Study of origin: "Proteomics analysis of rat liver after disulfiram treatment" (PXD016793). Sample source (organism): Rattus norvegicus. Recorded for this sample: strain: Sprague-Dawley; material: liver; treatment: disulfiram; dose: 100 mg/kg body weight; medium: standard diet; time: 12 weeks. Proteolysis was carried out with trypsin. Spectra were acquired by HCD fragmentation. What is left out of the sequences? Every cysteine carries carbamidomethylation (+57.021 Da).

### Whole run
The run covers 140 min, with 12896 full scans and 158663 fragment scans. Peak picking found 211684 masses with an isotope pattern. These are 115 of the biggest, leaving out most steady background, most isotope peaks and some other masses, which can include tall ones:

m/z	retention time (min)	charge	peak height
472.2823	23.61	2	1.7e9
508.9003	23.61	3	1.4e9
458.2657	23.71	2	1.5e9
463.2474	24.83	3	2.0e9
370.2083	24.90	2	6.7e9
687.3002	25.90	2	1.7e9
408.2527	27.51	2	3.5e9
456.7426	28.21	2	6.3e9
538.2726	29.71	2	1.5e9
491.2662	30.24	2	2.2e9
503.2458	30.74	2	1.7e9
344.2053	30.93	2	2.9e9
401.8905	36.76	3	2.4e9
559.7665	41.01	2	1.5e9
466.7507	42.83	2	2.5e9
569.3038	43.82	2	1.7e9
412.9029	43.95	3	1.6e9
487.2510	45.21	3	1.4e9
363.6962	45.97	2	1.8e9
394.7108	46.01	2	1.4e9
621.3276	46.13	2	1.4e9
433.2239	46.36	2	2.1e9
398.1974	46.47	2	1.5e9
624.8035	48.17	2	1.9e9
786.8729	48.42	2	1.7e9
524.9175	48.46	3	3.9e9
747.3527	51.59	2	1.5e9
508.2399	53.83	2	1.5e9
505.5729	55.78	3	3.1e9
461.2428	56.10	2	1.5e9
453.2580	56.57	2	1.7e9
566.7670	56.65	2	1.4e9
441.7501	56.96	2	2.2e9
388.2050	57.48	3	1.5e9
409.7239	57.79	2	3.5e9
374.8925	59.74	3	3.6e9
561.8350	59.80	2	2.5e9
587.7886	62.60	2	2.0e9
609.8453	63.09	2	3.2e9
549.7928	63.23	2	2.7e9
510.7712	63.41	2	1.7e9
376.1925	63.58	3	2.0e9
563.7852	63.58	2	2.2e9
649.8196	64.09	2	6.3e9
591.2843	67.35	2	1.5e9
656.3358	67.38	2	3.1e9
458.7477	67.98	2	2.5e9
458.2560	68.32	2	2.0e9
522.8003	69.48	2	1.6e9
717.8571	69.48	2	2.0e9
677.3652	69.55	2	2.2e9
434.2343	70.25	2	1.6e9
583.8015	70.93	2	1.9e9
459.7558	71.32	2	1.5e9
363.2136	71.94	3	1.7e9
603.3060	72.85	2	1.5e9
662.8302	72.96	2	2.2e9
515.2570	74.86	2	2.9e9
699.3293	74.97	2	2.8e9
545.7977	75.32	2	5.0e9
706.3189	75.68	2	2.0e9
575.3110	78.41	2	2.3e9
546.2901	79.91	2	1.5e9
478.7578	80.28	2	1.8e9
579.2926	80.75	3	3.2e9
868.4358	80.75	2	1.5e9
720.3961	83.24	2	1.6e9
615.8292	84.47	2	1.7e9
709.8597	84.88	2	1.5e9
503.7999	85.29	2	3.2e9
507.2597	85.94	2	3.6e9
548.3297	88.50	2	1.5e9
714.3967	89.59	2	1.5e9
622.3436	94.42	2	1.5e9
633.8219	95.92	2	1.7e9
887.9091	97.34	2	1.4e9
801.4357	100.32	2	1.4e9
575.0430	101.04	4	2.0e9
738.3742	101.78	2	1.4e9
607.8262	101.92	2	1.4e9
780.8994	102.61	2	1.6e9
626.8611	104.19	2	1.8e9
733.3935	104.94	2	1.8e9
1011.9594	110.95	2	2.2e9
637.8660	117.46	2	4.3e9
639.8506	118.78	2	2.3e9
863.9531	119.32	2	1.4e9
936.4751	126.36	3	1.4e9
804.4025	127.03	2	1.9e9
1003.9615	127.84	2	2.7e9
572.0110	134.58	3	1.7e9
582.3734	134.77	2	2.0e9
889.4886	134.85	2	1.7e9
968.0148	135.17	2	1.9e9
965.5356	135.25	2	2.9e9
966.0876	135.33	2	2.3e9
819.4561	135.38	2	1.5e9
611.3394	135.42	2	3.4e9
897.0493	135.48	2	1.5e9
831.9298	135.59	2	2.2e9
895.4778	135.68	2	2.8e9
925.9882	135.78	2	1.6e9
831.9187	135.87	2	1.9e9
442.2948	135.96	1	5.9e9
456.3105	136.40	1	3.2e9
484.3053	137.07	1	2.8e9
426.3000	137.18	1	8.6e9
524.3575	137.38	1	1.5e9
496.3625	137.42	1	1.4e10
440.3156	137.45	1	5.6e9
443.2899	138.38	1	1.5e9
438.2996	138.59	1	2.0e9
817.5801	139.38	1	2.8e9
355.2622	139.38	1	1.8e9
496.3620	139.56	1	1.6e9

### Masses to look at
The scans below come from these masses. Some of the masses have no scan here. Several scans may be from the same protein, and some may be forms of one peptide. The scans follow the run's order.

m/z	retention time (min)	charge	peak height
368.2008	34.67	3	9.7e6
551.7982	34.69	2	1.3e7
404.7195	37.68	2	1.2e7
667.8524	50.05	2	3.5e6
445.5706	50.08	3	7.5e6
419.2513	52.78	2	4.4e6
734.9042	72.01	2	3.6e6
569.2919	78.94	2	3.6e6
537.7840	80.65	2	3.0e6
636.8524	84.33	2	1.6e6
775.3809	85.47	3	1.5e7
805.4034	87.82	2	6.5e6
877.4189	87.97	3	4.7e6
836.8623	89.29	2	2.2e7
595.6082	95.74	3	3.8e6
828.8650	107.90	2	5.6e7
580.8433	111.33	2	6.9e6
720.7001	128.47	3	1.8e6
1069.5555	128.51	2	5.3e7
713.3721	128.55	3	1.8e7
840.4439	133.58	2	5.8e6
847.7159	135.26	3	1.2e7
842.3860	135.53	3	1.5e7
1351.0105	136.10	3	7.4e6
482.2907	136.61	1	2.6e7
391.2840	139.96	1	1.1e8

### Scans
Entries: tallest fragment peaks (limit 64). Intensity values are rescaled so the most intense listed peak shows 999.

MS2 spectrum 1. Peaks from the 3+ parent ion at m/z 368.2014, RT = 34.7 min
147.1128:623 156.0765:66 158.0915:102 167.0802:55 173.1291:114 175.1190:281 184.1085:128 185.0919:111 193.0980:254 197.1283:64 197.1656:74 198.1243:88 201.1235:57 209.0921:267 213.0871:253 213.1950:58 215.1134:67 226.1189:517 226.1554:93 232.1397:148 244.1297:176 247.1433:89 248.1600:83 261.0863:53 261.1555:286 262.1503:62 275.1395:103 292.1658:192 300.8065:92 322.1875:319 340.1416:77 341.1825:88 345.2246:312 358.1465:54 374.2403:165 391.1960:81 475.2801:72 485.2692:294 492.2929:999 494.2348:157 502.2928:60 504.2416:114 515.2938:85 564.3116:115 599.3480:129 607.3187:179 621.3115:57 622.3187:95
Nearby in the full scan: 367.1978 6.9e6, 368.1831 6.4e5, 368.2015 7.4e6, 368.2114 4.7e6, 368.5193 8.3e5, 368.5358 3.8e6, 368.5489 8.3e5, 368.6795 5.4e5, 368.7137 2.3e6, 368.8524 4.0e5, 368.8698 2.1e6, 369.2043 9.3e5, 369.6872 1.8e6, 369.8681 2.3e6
Assigned peaks: {"147.1128": "y1", "261.1555": "y2", "374.2403": "y3", "502.2928": "y4", "599.3480": "y5", "292.1658": "b2", "504.2416": "b4", "244.1297": "y2-NH3", "485.2692": "y4-NH3", "275.1395": "b2-NH3", "341.1825": "int KPD"}
Candidates, best first:
#1 YKPDPQINK [secure, 99%]
From: Phosphatidylinositol-3-phosphatase SAC1 (Sacm1l, Q9ES21)

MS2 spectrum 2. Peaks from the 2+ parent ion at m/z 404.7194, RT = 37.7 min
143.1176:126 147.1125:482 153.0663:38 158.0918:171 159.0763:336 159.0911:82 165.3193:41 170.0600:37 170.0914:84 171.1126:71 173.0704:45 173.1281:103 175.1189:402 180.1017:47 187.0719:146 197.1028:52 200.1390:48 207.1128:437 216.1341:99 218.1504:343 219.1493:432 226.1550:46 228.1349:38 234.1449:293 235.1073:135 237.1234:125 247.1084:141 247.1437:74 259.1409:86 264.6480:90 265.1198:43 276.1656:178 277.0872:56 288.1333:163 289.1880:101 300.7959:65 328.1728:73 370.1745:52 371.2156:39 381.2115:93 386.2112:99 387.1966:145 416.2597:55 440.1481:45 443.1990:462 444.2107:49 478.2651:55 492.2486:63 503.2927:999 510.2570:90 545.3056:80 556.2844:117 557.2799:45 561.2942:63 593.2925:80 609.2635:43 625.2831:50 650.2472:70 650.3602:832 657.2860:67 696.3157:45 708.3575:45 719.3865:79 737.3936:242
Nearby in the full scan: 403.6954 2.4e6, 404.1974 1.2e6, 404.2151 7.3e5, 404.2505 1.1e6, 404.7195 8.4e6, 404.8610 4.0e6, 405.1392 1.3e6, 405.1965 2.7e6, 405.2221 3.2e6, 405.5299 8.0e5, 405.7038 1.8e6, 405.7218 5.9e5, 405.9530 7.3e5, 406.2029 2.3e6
Assigned peaks: {"175.1189": "y1", "276.1656": "y2", "503.2927": "y4", "650.3602": "y5", "737.3936": "y6", "159.0763": "b2", "158.0918": "y1-NH3", "259.1409": "y2-NH3", "386.2112": "y3-H2O", "719.3865": "y6-H2O", "288.1333": "b3-H2O"}
Candidates, best first:
#1 ASFVQTR [favoured, 80%]
#2 something else [outside chance, 20%]
From: Phosphatidylinositol-3-phosphatase SAC1 (Sacm1l, Q9ES21), if the peptide is right
Likely also present: GRNDLM[Oxidation]EYAK (3+, m/z 404.86): y1 147.1125, y2 218.1504, b3 328.1728, y3 381.2115, b4 443.1990, y4 510.2570, b5 556.2844, y5 657.2860

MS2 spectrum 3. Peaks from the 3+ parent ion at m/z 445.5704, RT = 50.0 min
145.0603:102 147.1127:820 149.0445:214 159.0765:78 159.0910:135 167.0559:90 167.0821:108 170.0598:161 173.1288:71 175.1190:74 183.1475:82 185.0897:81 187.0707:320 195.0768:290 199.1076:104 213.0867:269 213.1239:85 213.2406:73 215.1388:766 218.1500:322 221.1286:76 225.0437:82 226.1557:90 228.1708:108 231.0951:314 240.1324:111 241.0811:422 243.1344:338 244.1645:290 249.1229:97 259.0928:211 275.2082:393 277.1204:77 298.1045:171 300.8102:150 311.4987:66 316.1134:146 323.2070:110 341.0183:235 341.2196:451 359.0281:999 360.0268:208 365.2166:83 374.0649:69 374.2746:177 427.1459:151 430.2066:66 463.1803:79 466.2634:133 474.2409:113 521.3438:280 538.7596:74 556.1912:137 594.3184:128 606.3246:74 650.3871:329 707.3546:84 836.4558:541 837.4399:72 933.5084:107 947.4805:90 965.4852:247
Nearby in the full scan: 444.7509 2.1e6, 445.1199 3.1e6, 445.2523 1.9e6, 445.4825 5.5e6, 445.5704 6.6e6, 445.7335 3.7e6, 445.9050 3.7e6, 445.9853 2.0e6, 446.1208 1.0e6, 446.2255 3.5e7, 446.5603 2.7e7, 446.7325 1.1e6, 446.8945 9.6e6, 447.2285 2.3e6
Assigned peaks: {"147.1127": "y1", "218.1500": "y2", "365.2166": "y3", "466.2634": "y4", "594.3184": "y5", "836.4558": "y7", "933.5084": "y8", "145.0603": "b2"}
Candidates, best first:
#1 GSEKPLEQTFAK [secure, 99%]
From: Phosphatidylinositol-3-phosphatase SAC1 (Sacm1l, Q9ES21)

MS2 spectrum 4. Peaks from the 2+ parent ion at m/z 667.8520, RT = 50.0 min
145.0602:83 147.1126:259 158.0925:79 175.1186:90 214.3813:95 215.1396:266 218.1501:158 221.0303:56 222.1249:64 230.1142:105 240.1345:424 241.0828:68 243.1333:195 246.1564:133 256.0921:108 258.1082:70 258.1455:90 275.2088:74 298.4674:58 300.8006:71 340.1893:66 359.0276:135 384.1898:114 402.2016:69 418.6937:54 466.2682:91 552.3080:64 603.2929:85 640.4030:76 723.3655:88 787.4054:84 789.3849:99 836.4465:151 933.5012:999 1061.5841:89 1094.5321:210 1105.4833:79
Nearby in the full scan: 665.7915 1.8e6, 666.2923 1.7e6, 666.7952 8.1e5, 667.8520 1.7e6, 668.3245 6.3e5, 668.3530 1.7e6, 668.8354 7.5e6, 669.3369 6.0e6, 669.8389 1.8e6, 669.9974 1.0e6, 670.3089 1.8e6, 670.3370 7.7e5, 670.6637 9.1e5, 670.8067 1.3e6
Same neutral mass as scan 3, in a different charge state and at about the same time. The peaks in common include that scan's b2, y1, y2, y4, y7 and y8.
Assigned peaks: {"147.1126": "y1", "218.1501": "y2", "466.2682": "y4", "723.3655": "y6", "836.4465": "y7", "933.5012": "y8", "1061.5841": "y9", "145.0602": "b2", "402.2016": "b4", "256.0921": "b3-H2O", "384.1898": "b4-H2O", "215.1396": "int LE-CO", "230.1142": "int QT", "240.1345": "int EK-H2O", "243.1333": "int LE", "258.1082": "int EQ", "258.1455": "int EK"}
Candidates, best first:
#1 GSEKPLEQTFAK [secure, 99%]
From: Phosphatidylinositol-3-phosphatase SAC1 (Sacm1l, Q9ES21)

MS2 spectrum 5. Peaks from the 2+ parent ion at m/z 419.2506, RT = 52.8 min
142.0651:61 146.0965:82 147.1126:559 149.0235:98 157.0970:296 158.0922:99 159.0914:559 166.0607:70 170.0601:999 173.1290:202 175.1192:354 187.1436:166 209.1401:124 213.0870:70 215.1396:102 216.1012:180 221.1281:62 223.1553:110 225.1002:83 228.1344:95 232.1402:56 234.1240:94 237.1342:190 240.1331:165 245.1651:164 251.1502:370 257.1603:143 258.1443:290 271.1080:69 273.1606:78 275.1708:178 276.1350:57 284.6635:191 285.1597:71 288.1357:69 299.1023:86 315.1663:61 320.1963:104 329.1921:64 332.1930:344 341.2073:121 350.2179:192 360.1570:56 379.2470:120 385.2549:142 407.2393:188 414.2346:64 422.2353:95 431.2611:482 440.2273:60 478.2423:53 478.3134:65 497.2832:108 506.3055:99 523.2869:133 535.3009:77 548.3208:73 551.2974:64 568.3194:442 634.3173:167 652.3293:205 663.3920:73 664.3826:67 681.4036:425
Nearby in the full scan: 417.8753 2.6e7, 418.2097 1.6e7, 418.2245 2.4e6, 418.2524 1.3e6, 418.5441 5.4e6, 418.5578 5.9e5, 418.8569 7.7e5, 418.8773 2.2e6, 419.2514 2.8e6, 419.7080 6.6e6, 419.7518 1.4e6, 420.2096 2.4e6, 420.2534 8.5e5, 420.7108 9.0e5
Assigned peaks: {"147.1126": "y1", "275.1708": "y2", "332.1930": "y3", "431.2611": "y4", "568.3194": "y5", "284.6635": "y5^2+", "681.4036": "y6", "341.2073": "y6^2+", "157.0970": "b2", "407.2393": "b4", "506.3055": "b5", "257.1603": "y2-H2O", "258.1443": "y2-NH3", "315.1663": "y3-NH3", "414.2346": "y4-NH3", "551.2974": "y5-NH3", "664.3826": "y6-NH3", "273.1606": "b6-H2O^2+", "379.2470": "a4", "478.3134": "a5", "350.2179": "int VLH"}
Candidates, best first:
#1 GVLHVGQK [secure, 99%]
From: Phosphatidylinositol-3-phosphatase SAC1 (Sacm1l, Q9ES21)

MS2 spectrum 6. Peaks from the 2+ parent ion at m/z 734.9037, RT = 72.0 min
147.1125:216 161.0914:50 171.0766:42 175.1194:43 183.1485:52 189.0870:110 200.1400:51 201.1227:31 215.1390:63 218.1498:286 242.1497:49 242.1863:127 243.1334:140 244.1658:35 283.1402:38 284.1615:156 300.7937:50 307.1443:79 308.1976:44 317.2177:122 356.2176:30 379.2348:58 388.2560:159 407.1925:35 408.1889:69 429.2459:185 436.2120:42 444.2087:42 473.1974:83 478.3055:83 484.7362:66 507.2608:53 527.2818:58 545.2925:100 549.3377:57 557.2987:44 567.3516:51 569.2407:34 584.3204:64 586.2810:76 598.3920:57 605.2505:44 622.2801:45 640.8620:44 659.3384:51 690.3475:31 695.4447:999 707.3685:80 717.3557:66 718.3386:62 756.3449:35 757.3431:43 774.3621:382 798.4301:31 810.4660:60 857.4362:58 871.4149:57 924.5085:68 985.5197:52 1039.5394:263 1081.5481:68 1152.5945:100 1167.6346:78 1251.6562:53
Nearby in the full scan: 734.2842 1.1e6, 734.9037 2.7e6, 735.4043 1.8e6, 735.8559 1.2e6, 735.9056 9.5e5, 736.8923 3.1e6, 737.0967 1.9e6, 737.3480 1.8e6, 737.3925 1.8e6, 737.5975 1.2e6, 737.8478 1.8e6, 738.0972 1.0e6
Assigned peaks: {"147.1125": "y1", "218.1498": "y2", "317.2177": "y3", "388.2560": "y4", "598.3920": "y6", "695.4447": "y7", "810.4660": "y8", "924.5085": "y9", "1039.5394": "y10", "1167.6346": "y11", "584.3204": "y11^2+", "640.8620": "y12^2+", "189.0870": "b2", "545.2925": "b5", "659.3384": "b6", "774.3621": "b7", "871.4149": "b8", "436.2120": "b8^2+", "484.7362": "b9^2+", "1081.5481": "b10", "1152.5945": "b11", "1251.6562": "b12", "200.1400": "y2-H2O", "201.1227": "y2-NH3", "171.0766": "b2-H2O", "284.1615": "b3-H2O", "527.2818": "b5-H2O", "756.3449": "b7-H2O", "161.0914": "a2", "215.1390": "int TL", "242.1497": "int AVA", "242.1863": "int LK", "308.1976": "int PPI", "379.2348": "int PPIA", "473.1974": "int KDND", "478.3055": "int PPIAV", "549.3377": "int PPIAVA"}
Candidates, best first:
#1 STLKDNDPPIAVAK [secure, 99%]
From: Protein disulfide-isomerase A4 (Pdia4, P38659)

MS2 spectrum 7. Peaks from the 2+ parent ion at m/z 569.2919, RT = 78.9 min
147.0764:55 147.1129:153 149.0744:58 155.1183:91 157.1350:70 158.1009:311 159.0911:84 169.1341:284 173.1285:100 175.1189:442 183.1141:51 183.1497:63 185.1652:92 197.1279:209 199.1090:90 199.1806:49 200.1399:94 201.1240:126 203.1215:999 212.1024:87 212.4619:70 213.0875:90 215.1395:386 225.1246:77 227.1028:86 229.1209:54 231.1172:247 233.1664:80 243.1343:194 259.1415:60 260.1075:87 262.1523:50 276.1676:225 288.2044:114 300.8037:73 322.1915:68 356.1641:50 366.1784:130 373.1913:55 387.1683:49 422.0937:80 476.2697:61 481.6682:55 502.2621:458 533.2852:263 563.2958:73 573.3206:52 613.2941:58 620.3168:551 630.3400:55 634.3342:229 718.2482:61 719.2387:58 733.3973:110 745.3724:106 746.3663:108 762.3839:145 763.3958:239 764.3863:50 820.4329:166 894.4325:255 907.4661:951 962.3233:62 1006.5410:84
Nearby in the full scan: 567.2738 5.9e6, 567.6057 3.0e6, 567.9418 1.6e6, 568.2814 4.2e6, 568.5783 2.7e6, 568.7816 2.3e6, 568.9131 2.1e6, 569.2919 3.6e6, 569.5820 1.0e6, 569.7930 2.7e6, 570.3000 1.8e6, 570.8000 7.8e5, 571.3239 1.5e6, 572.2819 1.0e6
Assigned peaks: {"175.1189": "y1", "288.2044": "y2", "476.2697": "y4", "563.2958": "y5", "620.3168": "y6", "733.3973": "y7", "820.4329": "y8", "907.4661": "y9", "1006.5410": "y10", "231.1172": "b2", "387.1683": "b4-H2O", "203.1215": "a2"}
Candidates, best first:
#1 MVSSLGSGMIR [secure, 99%]
From: Phosphatidylinositol-3-phosphatase SAC1 (Sacm1l, Q9ES21)

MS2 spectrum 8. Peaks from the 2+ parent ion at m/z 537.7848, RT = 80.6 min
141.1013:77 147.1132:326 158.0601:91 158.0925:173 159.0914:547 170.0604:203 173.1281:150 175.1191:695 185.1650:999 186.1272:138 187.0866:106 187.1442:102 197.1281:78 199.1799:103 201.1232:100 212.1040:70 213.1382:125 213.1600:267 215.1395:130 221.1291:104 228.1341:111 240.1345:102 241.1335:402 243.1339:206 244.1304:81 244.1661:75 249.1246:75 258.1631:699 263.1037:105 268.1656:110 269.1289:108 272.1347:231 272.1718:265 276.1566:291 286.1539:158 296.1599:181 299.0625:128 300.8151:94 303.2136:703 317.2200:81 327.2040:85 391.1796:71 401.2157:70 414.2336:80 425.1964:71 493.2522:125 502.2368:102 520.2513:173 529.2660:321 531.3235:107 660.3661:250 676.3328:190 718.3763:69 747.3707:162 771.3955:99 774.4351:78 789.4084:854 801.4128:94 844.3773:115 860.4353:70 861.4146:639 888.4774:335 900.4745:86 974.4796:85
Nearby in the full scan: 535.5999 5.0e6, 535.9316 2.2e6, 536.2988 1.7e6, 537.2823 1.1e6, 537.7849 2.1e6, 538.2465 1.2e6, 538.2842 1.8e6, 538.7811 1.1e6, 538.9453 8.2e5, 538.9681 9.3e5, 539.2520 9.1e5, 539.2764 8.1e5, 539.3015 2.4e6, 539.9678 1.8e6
Assigned peaks: {"175.1191": "y1", "303.2136": "y2", "531.3235": "y4", "660.3661": "y5", "789.4084": "y6", "888.4774": "y7", "286.1539": "b2", "158.0925": "y1-NH3", "401.2157": "y3-NH3", "771.3955": "y6-H2O", "258.1631": "a2", "529.2660": "precursor-NH3^2+", "159.0914": "immonium W"}
Candidates, best first:
#1 WVEELDKR [uncertain, 50%]
#2 WVEEIDKR [uncertain, 50%]
From: RNA helicase (Ddx3x, D4ADE8)

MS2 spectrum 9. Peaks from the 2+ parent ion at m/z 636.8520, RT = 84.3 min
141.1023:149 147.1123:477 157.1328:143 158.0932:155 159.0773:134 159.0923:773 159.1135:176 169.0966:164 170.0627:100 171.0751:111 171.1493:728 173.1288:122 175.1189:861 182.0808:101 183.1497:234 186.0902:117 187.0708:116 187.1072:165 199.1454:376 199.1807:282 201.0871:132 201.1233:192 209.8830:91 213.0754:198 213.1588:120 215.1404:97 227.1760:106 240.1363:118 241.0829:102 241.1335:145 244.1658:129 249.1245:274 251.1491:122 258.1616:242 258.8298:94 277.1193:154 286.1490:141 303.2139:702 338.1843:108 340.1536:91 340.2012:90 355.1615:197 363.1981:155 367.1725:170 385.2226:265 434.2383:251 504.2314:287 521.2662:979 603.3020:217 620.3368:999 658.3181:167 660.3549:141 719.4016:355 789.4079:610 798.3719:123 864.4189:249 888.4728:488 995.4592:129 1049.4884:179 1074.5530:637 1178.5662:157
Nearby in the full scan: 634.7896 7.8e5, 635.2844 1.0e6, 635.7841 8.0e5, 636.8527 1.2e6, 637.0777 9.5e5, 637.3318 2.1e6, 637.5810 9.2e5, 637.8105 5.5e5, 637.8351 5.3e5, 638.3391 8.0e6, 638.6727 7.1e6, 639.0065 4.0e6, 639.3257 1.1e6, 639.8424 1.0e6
Assigned peaks: {"175.1189": "y1", "303.2139": "y2", "789.4079": "y6", "888.4728": "y7", "1074.5530": "y8", "199.1454": "b2", "385.2226": "b3", "158.0932": "y1-NH3", "171.1493": "a2", "159.0923": "immonium W"}
Candidates, best first:
#1 VVWVEELDKR [uncertain, 50%]
#2 VVWVEEIDKR [uncertain, 50%]
From: RNA helicase (Ddx3x, D4ADE8)

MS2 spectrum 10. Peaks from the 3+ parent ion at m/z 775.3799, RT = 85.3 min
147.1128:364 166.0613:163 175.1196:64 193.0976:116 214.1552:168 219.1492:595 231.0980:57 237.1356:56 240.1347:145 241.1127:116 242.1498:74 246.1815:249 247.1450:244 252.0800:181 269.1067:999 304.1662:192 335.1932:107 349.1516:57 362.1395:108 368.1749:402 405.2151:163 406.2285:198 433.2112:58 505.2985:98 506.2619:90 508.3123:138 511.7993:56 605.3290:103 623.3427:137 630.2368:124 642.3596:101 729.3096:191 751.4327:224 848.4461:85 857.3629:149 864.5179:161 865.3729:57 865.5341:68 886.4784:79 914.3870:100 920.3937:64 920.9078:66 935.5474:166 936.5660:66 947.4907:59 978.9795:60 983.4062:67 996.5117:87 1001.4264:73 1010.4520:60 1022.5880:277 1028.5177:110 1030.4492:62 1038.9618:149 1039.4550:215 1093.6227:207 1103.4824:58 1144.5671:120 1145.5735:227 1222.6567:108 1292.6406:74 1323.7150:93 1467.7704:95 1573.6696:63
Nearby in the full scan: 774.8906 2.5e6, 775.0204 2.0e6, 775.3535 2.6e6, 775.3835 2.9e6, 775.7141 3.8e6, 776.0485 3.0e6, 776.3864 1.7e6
Assigned peaks: {"147.1128": "y1", "246.1815": "y2", "508.3123": "y4", "623.3427": "y5", "751.4327": "y6", "864.5179": "y7", "935.5474": "y8", "1022.5880": "y9", "511.7993": "y9^2+", "1093.6227": "y10", "1222.6567": "y11", "1323.7150": "y12", "1467.7704": "y14", "978.9795": "y18^2+", "1028.5177": "y19^2+", "269.1067": "b2", "368.1749": "b3", "630.2368": "b5", "729.3096": "b6", "857.3629": "b7", "914.3870": "b8", "1001.4264": "b9", "605.3290": "y5-H2O", "996.5117": "y19-CH4SO^2+", "983.4062": "b9-H2O", "241.1127": "a2", "231.0980": "int TE", "237.1356": "int HV", "362.1395": "int VM[Oxidation]D", "506.2619": "int KDYV"}
Candidates, best first:
#1 MHVM[Oxidation]DVQGSTEASAIKDYVVK [secure, 99%]
From: Protein disulfide-isomerase A4 (Pdia4, P38659)
Likely also present: VFGYQSMDEDHQMLHVASTK (3+, m/z 775.02): b2 247.1450, b3 304.1662, y3 335.1932, y4 406.2285, y5 505.2985, y6 642.3596, y8 886.4784

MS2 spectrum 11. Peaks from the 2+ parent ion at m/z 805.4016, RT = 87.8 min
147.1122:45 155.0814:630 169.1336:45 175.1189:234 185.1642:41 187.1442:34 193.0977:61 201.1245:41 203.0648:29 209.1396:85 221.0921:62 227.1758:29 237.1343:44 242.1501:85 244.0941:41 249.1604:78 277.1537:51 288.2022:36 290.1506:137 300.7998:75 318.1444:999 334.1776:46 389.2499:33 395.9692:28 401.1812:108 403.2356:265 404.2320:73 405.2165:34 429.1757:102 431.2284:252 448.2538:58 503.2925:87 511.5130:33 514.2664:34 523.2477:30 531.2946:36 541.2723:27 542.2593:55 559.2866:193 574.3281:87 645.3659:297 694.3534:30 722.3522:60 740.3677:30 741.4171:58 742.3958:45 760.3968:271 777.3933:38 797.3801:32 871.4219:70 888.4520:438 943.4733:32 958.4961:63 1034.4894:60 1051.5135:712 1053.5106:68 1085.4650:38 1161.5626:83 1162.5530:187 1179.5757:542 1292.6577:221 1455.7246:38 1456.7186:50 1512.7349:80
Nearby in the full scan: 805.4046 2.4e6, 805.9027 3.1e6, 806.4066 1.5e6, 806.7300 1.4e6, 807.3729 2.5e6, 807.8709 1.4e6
Assigned peaks: {"175.1189": "y1", "288.2022": "y2", "389.2499": "y3", "503.2925": "y4", "574.3281": "y5", "645.3659": "y6", "760.3968": "y7", "888.4520": "y8", "1051.5135": "y9", "1179.5757": "y10", "1292.6577": "y11", "1455.7246": "y12", "1512.7349": "y13", "155.0814": "b2", "318.1444": "b3", "431.2284": "b4", "559.2866": "b5", "722.3522": "b6", "871.4219": "y8-NH3", "1034.4894": "y9-NH3", "1161.5626": "y10-H2O", "1162.5530": "y10-NH3", "541.2723": "b5-H2O", "542.2593": "b5-NH3", "290.1506": "a3", "403.2356": "a4", "531.2946": "a5", "694.3534": "a6", "193.0977": "int GY-CO", "221.0921": "int GY", "242.1501": "int LQ", "244.0941": "int QD", "249.1604": "int YL-CO", "277.1537": "int YL", "334.1776": "int GYL", "1456.7186": "y12 iso1"}
Candidates, best first:
#1 PGYLQYQDAANTLR [secure, 99%]
From: Protein disulfide-isomerase A4 (Pdia4, P38659)

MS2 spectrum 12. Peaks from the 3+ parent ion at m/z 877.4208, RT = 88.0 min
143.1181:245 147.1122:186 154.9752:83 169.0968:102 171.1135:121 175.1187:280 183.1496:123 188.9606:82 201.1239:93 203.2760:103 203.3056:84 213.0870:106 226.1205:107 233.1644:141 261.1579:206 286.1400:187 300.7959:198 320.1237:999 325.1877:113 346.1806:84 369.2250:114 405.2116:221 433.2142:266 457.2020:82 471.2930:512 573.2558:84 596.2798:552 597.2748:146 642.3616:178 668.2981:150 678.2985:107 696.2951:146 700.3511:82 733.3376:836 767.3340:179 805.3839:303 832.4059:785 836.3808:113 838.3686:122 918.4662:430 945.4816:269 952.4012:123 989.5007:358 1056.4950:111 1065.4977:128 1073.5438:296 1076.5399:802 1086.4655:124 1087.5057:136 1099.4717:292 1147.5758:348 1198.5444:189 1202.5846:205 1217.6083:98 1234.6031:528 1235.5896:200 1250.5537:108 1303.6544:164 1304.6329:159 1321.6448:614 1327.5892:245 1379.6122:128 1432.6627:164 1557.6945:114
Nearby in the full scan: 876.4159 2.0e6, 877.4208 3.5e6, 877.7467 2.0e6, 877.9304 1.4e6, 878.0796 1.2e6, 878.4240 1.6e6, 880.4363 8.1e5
Assigned peaks: {"175.1187": "y1", "346.1806": "y3", "433.2142": "y4", "596.2798": "y5", "733.3376": "y6", "832.4059": "y7", "945.4816": "y8", "1073.5438": "y9", "1202.5846": "y10", "1303.6544": "y11", "1432.6627": "y12", "171.1135": "b2", "286.1400": "b3", "696.2951": "b7", "767.3340": "b8", "838.3686": "b9", "952.4012": "b10", "1099.4717": "b11", "1198.5444": "b12", "1327.5892": "b13", "1557.6945": "b15", "1056.4950": "y19-NH3^2+", "143.1181": "a2", "668.2981": "a7"}
Candidates, best first:
#1 GIDSEGHAANFVETEQIVHYSGNR [probable, 90%]
From: Phosphatidylinositol-3-phosphatase SAC1 (Sacm1l, Q9ES21)

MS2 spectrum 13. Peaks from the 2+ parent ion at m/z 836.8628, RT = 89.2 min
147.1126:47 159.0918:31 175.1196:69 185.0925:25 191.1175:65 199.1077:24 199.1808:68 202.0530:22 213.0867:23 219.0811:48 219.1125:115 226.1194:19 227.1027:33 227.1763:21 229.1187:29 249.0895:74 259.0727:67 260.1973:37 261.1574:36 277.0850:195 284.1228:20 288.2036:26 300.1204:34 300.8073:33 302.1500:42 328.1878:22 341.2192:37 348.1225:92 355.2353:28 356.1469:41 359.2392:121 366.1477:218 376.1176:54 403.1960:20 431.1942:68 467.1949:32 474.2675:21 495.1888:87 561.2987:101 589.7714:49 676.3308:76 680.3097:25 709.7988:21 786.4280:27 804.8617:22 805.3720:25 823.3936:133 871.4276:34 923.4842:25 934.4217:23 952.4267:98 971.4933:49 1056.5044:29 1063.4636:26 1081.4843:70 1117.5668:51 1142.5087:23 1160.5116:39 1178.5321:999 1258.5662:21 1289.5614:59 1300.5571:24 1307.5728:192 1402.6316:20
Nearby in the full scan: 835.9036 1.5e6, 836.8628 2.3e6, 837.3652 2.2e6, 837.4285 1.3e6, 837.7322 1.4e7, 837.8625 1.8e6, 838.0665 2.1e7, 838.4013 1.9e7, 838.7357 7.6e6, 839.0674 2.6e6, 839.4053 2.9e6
Assigned peaks: {"175.1196": "y1", "288.2036": "y2", "359.2392": "y3", "474.2675": "y4", "561.2987": "y5", "676.3308": "y6", "823.3936": "y7", "952.4267": "y8", "1081.4843": "y9", "1178.5321": "y10", "589.7714": "y10^2+", "1307.5728": "y11", "219.1125": "b2", "366.1477": "b3", "495.1888": "b4", "403.1960": "y7-H2O^2+", "934.4217": "y8-H2O", "1063.4636": "y9-H2O", "1160.5116": "y10-H2O", "1289.5614": "y11-H2O", "302.1500": "b3-CH4SO", "431.1942": "b4-CH4SO", "191.1175": "a2", "467.1949": "a4", "804.8617": "precursor-CH4SO^2+", "199.1077": "int EP-CO", "219.0811": "int AM[Oxidation]", "227.1027": "int EP", "249.0895": "int M[Oxidation]E-CO", "259.0727": "int M[Oxidation]E-H2O", "277.0850": "int M[Oxidation]E", "348.1225": "int AM[Oxidation]E", "356.1469": "int EPE"}
Candidates, best first:
#1 FAM[Oxidation]EPEEFDSDALR [secure, 99%]
From: a variant or close relative of Protein disulfide-isomerase A4 (Pdia4, P38659)

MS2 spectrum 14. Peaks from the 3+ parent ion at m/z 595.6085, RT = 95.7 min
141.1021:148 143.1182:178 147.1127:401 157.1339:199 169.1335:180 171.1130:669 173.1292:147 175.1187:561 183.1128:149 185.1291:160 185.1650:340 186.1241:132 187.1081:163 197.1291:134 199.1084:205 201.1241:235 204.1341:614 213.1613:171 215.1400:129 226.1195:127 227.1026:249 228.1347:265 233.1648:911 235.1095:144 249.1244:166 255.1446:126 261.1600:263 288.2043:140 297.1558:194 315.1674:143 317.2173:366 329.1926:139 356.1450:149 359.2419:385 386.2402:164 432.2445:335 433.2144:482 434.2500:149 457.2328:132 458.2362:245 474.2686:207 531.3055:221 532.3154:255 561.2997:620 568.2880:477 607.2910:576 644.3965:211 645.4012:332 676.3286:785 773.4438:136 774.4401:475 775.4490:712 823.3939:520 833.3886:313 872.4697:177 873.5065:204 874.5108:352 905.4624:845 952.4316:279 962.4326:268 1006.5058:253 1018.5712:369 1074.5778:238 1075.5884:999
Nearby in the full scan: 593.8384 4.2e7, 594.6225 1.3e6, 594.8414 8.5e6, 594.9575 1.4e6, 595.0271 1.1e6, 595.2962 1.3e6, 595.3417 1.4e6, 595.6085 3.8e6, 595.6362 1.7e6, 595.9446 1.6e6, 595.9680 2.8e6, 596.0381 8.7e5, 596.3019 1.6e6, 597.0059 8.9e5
Relative to scan 13, the neutral mass is about 112.09 Da heavier. Shared peaks include scan 13's y1, y2, y3, y4, y5, y6, y7 and y8. Shifted by that mass: scan 13's b4 to 607.2910 (b5 here).
Assigned peaks: {"175.1187": "y1", "288.2043": "y2", "359.2419": "y3", "474.2686": "y4", "561.2997": "y5", "676.3286": "y6", "823.3939": "y7", "952.4316": "y8", "607.2910": "b5", "833.3886": "b7", "962.4326": "b8", "356.1450": "int EPE"}
Candidates, best first:
#1 KFAMEPEEFDSDALR [secure, 99%]
From: a variant or close relative of Protein disulfide-isomerase A4 (Pdia4, P38659)

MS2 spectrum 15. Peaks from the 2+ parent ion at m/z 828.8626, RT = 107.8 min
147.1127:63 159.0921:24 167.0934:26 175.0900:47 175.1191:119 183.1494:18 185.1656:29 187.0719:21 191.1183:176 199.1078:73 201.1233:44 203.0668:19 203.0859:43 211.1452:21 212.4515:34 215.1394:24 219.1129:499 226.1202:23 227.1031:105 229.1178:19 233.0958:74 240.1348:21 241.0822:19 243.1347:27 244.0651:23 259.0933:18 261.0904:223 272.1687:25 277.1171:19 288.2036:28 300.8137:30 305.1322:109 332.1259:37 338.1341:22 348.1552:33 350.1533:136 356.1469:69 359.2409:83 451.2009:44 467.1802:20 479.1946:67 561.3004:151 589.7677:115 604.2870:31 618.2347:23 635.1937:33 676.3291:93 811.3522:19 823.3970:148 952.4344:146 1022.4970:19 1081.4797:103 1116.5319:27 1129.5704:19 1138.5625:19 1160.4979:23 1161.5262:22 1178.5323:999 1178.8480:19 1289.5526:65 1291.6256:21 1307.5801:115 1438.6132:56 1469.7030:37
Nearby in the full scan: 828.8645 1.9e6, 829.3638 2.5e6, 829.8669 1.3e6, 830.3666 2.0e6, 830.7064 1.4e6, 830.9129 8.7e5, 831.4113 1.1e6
Compared with scan 13, this peptide measures about 16.00 Da lighter. Shared peaks include that scan's y5, y6, y7, y8, y9, y10, y10^2+ and y11. Shifted by that mass: that scan's b3 to 350.1533, b4 to 479.1946.
Assigned peaks: {"175.1191": "y1", "288.2036": "y2", "359.2409": "y3", "561.3004": "y5", "676.3291": "y6", "823.3970": "y7", "952.4344": "y8", "1081.4797": "y9", "1178.5323": "y10", "589.7677": "y10^2+", "1307.5801": "y11", "1438.6132": "y12", "219.1129": "b2", "350.1533": "b3", "479.1946": "b4", "1289.5526": "y11-H2O", "191.1183": "a2", "451.2009": "a4", "175.0900": "int AM-CO", "187.0719": "int DA", "199.1078": "int EP-CO", "203.0668": "int DS", "203.0859": "int AM", "227.1031": "int EP", "233.0958": "int ME-CO", "241.0822": "int EE-H2O", "259.0933": "int EE", "261.0904": "int ME", "277.1171": "int EF", "332.1259": "int AME", "338.1341": "int EPE-H2O", "356.1469": "int EPE"}
Candidates, best first:
#1 FAMEPEEFDSDALR [secure, 99%]
From: a variant or close relative of Protein disulfide-isomerase A4 (Pdia4, P38659)

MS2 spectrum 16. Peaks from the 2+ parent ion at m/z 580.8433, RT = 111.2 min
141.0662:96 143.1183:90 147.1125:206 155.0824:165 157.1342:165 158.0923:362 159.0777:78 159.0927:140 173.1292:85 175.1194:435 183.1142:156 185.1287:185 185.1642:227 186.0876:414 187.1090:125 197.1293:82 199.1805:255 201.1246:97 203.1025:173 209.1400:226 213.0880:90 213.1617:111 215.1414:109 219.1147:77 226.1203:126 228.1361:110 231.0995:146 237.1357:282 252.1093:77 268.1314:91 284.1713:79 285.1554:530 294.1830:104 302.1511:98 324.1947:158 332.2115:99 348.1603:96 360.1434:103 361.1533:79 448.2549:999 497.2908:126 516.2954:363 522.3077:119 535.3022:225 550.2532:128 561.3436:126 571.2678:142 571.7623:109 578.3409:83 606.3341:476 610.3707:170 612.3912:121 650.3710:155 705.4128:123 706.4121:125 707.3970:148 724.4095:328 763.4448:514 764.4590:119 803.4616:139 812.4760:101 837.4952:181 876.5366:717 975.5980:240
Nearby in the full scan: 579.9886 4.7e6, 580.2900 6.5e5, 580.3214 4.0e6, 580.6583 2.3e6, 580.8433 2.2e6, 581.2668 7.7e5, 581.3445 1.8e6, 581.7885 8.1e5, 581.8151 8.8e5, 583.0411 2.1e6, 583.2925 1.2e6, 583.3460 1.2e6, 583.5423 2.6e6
Assigned peaks: {"175.1194": "y1", "522.3077": "y4", "650.3710": "y5", "763.4448": "y6", "876.5366": "y7", "975.5980": "y8", "186.0876": "b2", "285.1554": "b3", "268.1314": "b3-NH3", "158.0923": "a2"}
Candidates, best first:
#1 NAVIIQSFIR [probable, 90%]

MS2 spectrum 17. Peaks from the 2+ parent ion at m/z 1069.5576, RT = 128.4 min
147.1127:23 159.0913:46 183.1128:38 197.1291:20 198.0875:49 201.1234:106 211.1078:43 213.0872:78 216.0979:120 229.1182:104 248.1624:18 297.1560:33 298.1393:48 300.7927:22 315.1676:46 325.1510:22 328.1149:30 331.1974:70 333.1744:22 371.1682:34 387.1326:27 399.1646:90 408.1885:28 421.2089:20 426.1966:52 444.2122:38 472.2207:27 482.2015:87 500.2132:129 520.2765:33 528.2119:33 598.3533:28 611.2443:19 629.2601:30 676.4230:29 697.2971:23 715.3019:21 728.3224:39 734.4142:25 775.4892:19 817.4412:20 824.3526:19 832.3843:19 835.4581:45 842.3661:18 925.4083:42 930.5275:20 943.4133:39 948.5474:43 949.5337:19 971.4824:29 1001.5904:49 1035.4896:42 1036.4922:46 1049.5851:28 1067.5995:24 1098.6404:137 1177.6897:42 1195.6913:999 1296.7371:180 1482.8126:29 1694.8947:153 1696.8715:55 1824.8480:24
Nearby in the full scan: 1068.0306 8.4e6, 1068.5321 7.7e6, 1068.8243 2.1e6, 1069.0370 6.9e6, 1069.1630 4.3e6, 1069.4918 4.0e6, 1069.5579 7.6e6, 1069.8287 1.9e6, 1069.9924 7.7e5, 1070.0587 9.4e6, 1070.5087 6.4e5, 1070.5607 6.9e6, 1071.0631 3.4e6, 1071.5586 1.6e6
Assigned peaks: {"147.1127": "y1", "248.1624": "y2", "676.4230": "y6", "775.4892": "y7", "1001.5904": "y9", "1098.6404": "y10", "1195.6913": "y11", "598.3533": "y11^2+", "1296.7371": "y12", "1482.8126": "y13", "1694.8947": "y15", "229.1182": "b2", "444.2122": "b4", "842.3661": "b7", "943.4133": "b8", "1177.6897": "y11-H2O", "211.1078": "b2-H2O", "298.1393": "b3-H2O", "426.1966": "b4-H2O", "824.3526": "b7-H2O", "925.4083": "b8-H2O", "201.1234": "a2", "198.0875": "int SQ-H2O", "213.0872": "int PD", "216.0979": "int SQ", "297.1560": "int VSQ-H2O", "315.1676": "int VSQ", "399.1646": "int PDW", "421.2089": "int PPPE", "500.2132": "int PDWT", "520.2765": "int PPPEV", "159.0913": "immonium W"}
Candidates, best first:
#1 EVSQPDWTPPPEVTLTLTK [secure, 99%]
From: Protein disulfide-isomerase A4 (Pdia4, P38659)

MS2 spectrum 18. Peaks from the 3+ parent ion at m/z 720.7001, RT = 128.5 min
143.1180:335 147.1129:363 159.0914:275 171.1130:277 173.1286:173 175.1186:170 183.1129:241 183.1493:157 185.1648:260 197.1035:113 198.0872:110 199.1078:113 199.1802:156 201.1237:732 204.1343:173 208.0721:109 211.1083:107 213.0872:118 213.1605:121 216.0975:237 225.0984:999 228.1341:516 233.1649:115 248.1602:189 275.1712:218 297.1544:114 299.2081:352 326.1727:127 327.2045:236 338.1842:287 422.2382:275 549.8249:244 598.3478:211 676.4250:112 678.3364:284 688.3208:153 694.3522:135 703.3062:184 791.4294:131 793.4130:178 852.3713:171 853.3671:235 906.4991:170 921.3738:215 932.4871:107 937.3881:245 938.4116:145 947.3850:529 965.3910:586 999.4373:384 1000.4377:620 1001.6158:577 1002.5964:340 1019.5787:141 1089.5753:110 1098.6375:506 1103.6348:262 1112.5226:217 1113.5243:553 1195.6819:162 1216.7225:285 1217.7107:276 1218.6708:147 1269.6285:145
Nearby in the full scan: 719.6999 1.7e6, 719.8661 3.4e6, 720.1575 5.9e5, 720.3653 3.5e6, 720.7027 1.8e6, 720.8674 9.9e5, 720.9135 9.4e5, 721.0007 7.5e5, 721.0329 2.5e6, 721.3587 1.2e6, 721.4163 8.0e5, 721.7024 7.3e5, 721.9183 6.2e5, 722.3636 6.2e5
Assigned peaks: {"147.1129": "y1", "248.1602": "y2", "676.4250": "y6", "1098.6375": "y10", "549.8249": "y10^2+", "1195.6819": "y11", "598.3478": "y11^2+", "965.3910": "b8", "211.1083": "b2-H2O", "947.3850": "b8-H2O", "201.1237": "a2", "326.1727": "int PEV", "159.0914": "immonium W"}
Candidates, best first:
#1 EVSQPDWTPPPEVTLTLTK and a sodium ion in place of a proton (+21.982 Da), position not fixed by the fragments [uncertain, 40%]
#2 something else [uncertain, 60%]
From: Protein disulfide-isomerase A4 (Pdia4, P38659), if the peptide is right

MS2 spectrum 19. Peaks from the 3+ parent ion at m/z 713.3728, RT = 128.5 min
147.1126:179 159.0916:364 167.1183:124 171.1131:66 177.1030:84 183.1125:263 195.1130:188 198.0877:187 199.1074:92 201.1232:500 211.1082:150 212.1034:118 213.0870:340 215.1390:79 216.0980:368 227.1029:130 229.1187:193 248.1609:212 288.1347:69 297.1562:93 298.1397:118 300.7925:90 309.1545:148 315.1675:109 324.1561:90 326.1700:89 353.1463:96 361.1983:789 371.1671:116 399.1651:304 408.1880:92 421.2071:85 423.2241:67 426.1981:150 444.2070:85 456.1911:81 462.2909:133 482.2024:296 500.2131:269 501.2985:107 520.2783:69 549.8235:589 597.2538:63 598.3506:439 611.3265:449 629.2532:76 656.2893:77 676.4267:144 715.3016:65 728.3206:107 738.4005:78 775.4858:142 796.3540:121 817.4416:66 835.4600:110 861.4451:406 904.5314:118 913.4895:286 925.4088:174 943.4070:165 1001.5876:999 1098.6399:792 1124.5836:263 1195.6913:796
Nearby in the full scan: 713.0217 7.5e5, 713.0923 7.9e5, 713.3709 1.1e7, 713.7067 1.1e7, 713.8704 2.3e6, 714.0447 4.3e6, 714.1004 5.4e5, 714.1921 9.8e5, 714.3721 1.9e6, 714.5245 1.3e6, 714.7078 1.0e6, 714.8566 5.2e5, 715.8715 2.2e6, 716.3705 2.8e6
Same neutral mass as scan 17, at another charge and at about the same time. Recurring here: that scan's y1, y2, y6, y7, y9, y10, y11 and y11^2+.
Assigned peaks: {"147.1126": "y1", "248.1609": "y2", "462.2909": "y4", "676.4267": "y6", "775.4858": "y7", "904.5314": "y8", "1001.5876": "y9", "501.2985": "y9^2+", "1098.6399": "y10", "549.8235": "y10^2+", "1195.6913": "y11", "598.3506": "y11^2+", "229.1187": "b2", "444.2070": "b4", "656.2893": "b6", "943.4070": "b8", "211.1082": "b2-H2O", "298.1397": "b3-H2O", "426.1981": "b4-H2O", "925.4088": "b8-H2O", "201.1232": "a2", "167.1183": "int PP-CO", "171.1131": "int TP-CO", "195.1130": "int PP", "198.0877": "int SQ-H2O", "199.1074": "int TP", "213.0870": "int PD", "215.1390": "int TL", "216.0980": "int SQ", "227.1029": "int PE", "288.1347": "int WT", "297.1562": "int VSQ-H2O", "315.1675": "int VSQ", "324.1561": "int PPE", "326.1700": "int PEV", "399.1651": "int PDW", "421.2071": "int PPPE", "423.2241": "int PPEV", "500.2131": "int PDWT", "520.2783": "int PPPEV", "159.0916": "immonium W"}
Candidates, best first:
#1 EVSQPDWTPPPEVTLTLTK [secure, 99%]
From: Protein disulfide-isomerase A4 (Pdia4, P38659)

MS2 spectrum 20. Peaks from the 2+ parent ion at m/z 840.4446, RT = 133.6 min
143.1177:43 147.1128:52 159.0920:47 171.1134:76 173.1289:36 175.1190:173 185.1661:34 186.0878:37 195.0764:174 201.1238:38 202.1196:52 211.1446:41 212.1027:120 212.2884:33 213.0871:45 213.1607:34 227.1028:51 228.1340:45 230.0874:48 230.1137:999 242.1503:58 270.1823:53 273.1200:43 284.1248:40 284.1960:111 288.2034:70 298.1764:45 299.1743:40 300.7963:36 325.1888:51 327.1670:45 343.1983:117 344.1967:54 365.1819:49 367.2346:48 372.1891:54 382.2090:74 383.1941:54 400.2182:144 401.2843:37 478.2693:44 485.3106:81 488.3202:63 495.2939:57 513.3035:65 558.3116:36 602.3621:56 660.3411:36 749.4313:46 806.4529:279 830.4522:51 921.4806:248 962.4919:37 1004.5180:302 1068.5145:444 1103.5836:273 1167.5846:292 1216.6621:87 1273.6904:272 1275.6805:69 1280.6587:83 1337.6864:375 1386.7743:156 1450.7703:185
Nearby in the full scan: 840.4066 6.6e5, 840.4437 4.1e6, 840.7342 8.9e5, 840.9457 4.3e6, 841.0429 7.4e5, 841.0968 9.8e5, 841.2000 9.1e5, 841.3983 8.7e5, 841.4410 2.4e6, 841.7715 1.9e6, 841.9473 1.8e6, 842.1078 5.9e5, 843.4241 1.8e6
Assigned peaks: {"175.1190": "y1", "288.2034": "y2", "401.2843": "y3", "488.3202": "y4", "602.3621": "y5", "749.4313": "y6", "806.4529": "y7", "921.4806": "y8", "1068.5145": "y9", "1167.5846": "y10", "1280.6587": "y11", "1337.6864": "y12", "1450.7703": "y13", "230.1137": "b2", "343.1983": "b3", "400.2182": "b4", "513.3035": "b5", "1004.5180": "y9-CH4SO", "1103.5836": "y10-CH4SO", "1216.6621": "y11-CH4SO", "1273.6904": "y12-CH4SO", "660.3411": "y12-H2O^2+", "1386.7743": "y13-CH4SO", "212.1027": "b2-H2O", "213.0871": "b2-NH3", "325.1888": "b3-H2O", "382.2090": "b4-H2O", "383.1941": "b4-NH3", "495.2939": "b5-H2O", "202.1196": "a2", "485.3106": "a5", "143.1177": "int LG-CO", "171.1134": "int LG", "173.1289": "int SL-CO", "185.1661": "int LV-CO", "201.1238": "int SL", "213.1607": "int LV", "242.1503": "int QL", "270.1823": "int GLV", "284.1960": "int LGL", "299.1743": "int QLG"}
Candidates, best first:
#1 TQLGLVM[Oxidation]DGFNSLLR [secure, 99%]
From: Phosphatidylinositol-3-phosphatase SAC1 (Sacm1l, Q9ES21)

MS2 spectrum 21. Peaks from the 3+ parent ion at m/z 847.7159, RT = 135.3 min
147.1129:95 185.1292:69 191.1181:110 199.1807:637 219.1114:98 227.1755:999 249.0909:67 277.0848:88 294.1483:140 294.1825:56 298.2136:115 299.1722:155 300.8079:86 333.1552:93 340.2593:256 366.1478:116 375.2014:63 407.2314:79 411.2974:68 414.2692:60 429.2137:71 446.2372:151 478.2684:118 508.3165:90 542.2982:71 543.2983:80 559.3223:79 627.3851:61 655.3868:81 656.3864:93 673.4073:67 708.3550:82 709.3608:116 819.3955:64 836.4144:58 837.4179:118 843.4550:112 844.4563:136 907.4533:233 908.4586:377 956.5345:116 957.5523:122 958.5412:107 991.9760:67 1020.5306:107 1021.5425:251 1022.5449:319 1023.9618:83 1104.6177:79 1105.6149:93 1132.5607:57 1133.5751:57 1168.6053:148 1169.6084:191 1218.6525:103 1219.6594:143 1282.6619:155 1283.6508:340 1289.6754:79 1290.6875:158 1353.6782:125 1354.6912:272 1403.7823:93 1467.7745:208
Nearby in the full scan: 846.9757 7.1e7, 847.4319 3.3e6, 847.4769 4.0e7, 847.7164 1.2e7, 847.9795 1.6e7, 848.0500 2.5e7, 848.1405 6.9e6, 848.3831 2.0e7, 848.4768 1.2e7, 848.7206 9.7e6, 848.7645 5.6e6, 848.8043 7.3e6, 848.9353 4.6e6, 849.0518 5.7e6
Relative to scan 13, this peptide measures about 868.41 Da heavier. The peaks in common include that scan's b2 and b3. Moved by the same mass, divided by the ion's charge: that scan's y10^2+ to 1023.9618 (y17^2+ here).
Assigned peaks: {"147.1129": "y1", "294.1825": "y2", "1023.9618": "y17^2+", "219.1114": "b2", "366.1478": "b3", "837.4179": "y14-H2O^2+", "991.9760": "y17-CH4SO^2+", "191.1181": "a2"}
Candidates, best first:
#1 FAM[Oxidation]EPEEFDSDALREFVM[Oxidation]AFK [probable, 90%]
From: a variant or close relative of Protein disulfide-isomerase A4 (Pdia4, P38659)

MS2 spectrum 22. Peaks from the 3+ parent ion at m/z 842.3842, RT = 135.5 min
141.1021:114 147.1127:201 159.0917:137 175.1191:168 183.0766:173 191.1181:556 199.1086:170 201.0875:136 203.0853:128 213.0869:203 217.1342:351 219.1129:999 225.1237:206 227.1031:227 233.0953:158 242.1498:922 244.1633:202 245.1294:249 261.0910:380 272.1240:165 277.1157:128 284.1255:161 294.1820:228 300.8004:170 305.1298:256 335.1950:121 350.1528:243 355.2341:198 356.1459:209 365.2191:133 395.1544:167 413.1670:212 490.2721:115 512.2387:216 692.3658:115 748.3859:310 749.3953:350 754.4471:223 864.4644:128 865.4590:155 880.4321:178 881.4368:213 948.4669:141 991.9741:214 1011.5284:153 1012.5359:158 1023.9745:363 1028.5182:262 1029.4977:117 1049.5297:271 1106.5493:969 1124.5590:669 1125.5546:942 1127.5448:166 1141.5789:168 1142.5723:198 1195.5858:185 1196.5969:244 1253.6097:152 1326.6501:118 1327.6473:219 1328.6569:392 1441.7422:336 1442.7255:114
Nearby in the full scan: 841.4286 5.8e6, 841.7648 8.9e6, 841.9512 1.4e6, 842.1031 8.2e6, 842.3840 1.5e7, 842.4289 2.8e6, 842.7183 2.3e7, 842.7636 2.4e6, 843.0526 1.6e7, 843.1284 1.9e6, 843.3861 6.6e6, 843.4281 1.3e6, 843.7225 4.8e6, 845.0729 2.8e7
Against scan 21, the neutral mass is about 16.00 Da lighter. Recurring here: scan 21's b2, y1, y2 and y17^2+. Shifted by that mass: scan 21's b3 to 350.1528.
Assigned peaks: {"147.1127": "y1", "294.1820": "y2", "365.2191": "y3", "1023.9745": "y17^2+", "219.1129": "b2", "350.1528": "b3", "991.9741": "y17-CH4SO^2+", "191.1181": "a2"}
Candidates, best first:
#1 FAMEPEEFDSDALREFVM[Oxidation]AFK [probable, 90%]
From: a variant or close relative of Protein disulfide-isomerase A4 (Pdia4, P38659)

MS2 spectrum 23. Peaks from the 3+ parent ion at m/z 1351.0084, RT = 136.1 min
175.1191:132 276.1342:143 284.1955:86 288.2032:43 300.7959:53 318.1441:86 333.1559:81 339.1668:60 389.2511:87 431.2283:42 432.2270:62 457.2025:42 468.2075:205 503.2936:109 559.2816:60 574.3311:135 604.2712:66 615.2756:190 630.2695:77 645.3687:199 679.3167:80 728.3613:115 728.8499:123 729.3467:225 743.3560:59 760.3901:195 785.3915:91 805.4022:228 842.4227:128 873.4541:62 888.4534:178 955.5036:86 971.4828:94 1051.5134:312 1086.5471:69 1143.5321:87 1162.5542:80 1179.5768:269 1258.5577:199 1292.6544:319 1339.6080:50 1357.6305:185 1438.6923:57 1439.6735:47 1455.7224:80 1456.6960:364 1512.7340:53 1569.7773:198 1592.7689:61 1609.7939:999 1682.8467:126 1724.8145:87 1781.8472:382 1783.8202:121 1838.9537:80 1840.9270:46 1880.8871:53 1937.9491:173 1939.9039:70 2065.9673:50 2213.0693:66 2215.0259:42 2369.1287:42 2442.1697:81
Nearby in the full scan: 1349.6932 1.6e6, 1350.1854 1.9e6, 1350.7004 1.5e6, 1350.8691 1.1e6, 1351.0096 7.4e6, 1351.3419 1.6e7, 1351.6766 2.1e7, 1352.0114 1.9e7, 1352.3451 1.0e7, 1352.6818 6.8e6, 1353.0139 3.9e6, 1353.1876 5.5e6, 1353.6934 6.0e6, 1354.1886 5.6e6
Compared with scan 11, the neutral mass is about 2441.21 Da heavier. Recurring here: scan 11's y6, y7, y8, y9, y10, y11, y12 and y13.
Assigned peaks: {"175.1191": "y1", "288.2032": "y2", "389.2511": "y3", "503.2936": "y4", "574.3311": "y5", "645.3687": "y6", "760.3901": "y7", "888.4534": "y8", "1051.5134": "y9", "1179.5768": "y10", "1292.6544": "y11", "1455.7224": "y12", "1512.7340": "y13", "1609.7939": "y14", "805.4022": "y14^2+", "1724.8145": "y15", "1781.8472": "y16", "1937.9491": "y18", "2213.0693": "y20", "339.1668": "b3", "468.2075": "b4", "615.2756": "b5", "728.3613": "b6", "971.4828": "b8", "1143.5321": "b10", "1258.5577": "b11", "1357.6305": "b12", "679.3167": "b12^2+", "1456.6960": "b13", "728.8499": "b13^2+", "1569.7773": "b14", "785.3915": "b14^2+", "1838.9537": "b17", "1162.5542": "y10-NH3", "1592.7689": "y14-NH3", "1339.6080": "b12-H2O", "1438.6923": "b13-H2O", "1439.6735": "b13-NH3", "276.1342": "int FQ", "284.1955": "int ILG", "318.1441": "int PGY", "333.1559": "int FQG", "431.2283": "int PGYL", "432.2270": "int GVFQ"}
Candidates, best first:
#1 [Gln->pyro-Glu]-QVQEFLKDGDDVVILGVFQGVGDPGYLQYQDAANTLR [secure, 99%]
From: Protein disulfide-isomerase A4 (Pdia4, P38659)

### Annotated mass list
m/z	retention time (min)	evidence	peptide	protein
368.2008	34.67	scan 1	YKPDPQINK	Sacm1l
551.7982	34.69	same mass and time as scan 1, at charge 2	YKPDPQINK	Sacm1l
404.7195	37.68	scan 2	ASFVQTR (uncertain)	Sacm1l, if the peptide is right
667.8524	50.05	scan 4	GSEKPLEQTFAK	Sacm1l
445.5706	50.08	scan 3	GSEKPLEQTFAK	Sacm1l
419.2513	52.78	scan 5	GVLHVGQK	Sacm1l
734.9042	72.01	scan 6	STLKDNDPPIAVAK	Pdia4
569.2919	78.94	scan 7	MVSSLGSGMIR	Sacm1l
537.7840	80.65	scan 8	WVEELDKR (I or L uncertain)	Ddx3x
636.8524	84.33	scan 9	VVWVEELDKR (I or L uncertain)	Ddx3x
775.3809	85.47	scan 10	MHVM[Oxidation]DVQGSTEASAIKDYVVK	Pdia4
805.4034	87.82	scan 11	PGYLQYQDAANTLR	Pdia4
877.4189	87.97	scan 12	GIDSEGHAANFVETEQIVHYSGNR	Sacm1l
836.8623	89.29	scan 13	FAM[Oxidation]EPEEFDSDALR	a variant or close relative of Pdia4
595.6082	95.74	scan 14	KFAMEPEEFDSDALR	a variant or close relative of Pdia4
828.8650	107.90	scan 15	FAMEPEEFDSDALR	a variant or close relative of Pdia4
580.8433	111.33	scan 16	NAVIIQSFIR	-
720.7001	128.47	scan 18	EVSQPDWTPPPEVTLTLTK + a sodium ion in place of a proton (+21.982 Da) (site open) (only a guess)	Pdia4, if the peptide is right
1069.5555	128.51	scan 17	EVSQPDWTPPPEVTLTLTK	Pdia4
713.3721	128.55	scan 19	EVSQPDWTPPPEVTLTLTK	Pdia4
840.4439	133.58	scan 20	TQLGLVM[Oxidation]DGFNSLLR	Sacm1l
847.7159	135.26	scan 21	FAM[Oxidation]EPEEFDSDALREFVM[Oxidation]AFK	a variant or close relative of Pdia4
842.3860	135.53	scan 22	FAMEPEEFDSDALREFVM[Oxidation]AFK	a variant or close relative of Pdia4
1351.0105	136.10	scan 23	[Gln->pyro-Glu]-QVQEFLKDGDDVVILGVFQGVGDPGYLQYQDAANTLR	Pdia4
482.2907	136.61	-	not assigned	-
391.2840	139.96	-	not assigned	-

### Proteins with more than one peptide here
- Scans 1, 3, 4, 5, 7, 12 and 20: 6 peptides of Phosphatidylinositol-3-phosphatase SAC1 (Sacm1l, Q9ES21). These scans cover residues 227-250, 272-280, 312-334, 416-423 and 466-480 of its 587 residues. Scan 2 may belong here too.
- Scans 6, 10, 11, 13, 14, 15, 17, 19, 21, 22 and 23: 8 peptides of Protein disulfide-isomerase A4 (Pdia4, P38659) or of its close relatives. Scan 18 may belong here too.
- Scans 8 and 9: 2 peptides of RNA helicase (Ddx3x, D4ADE8). These scans cover residues 419-428 of its 662 residues.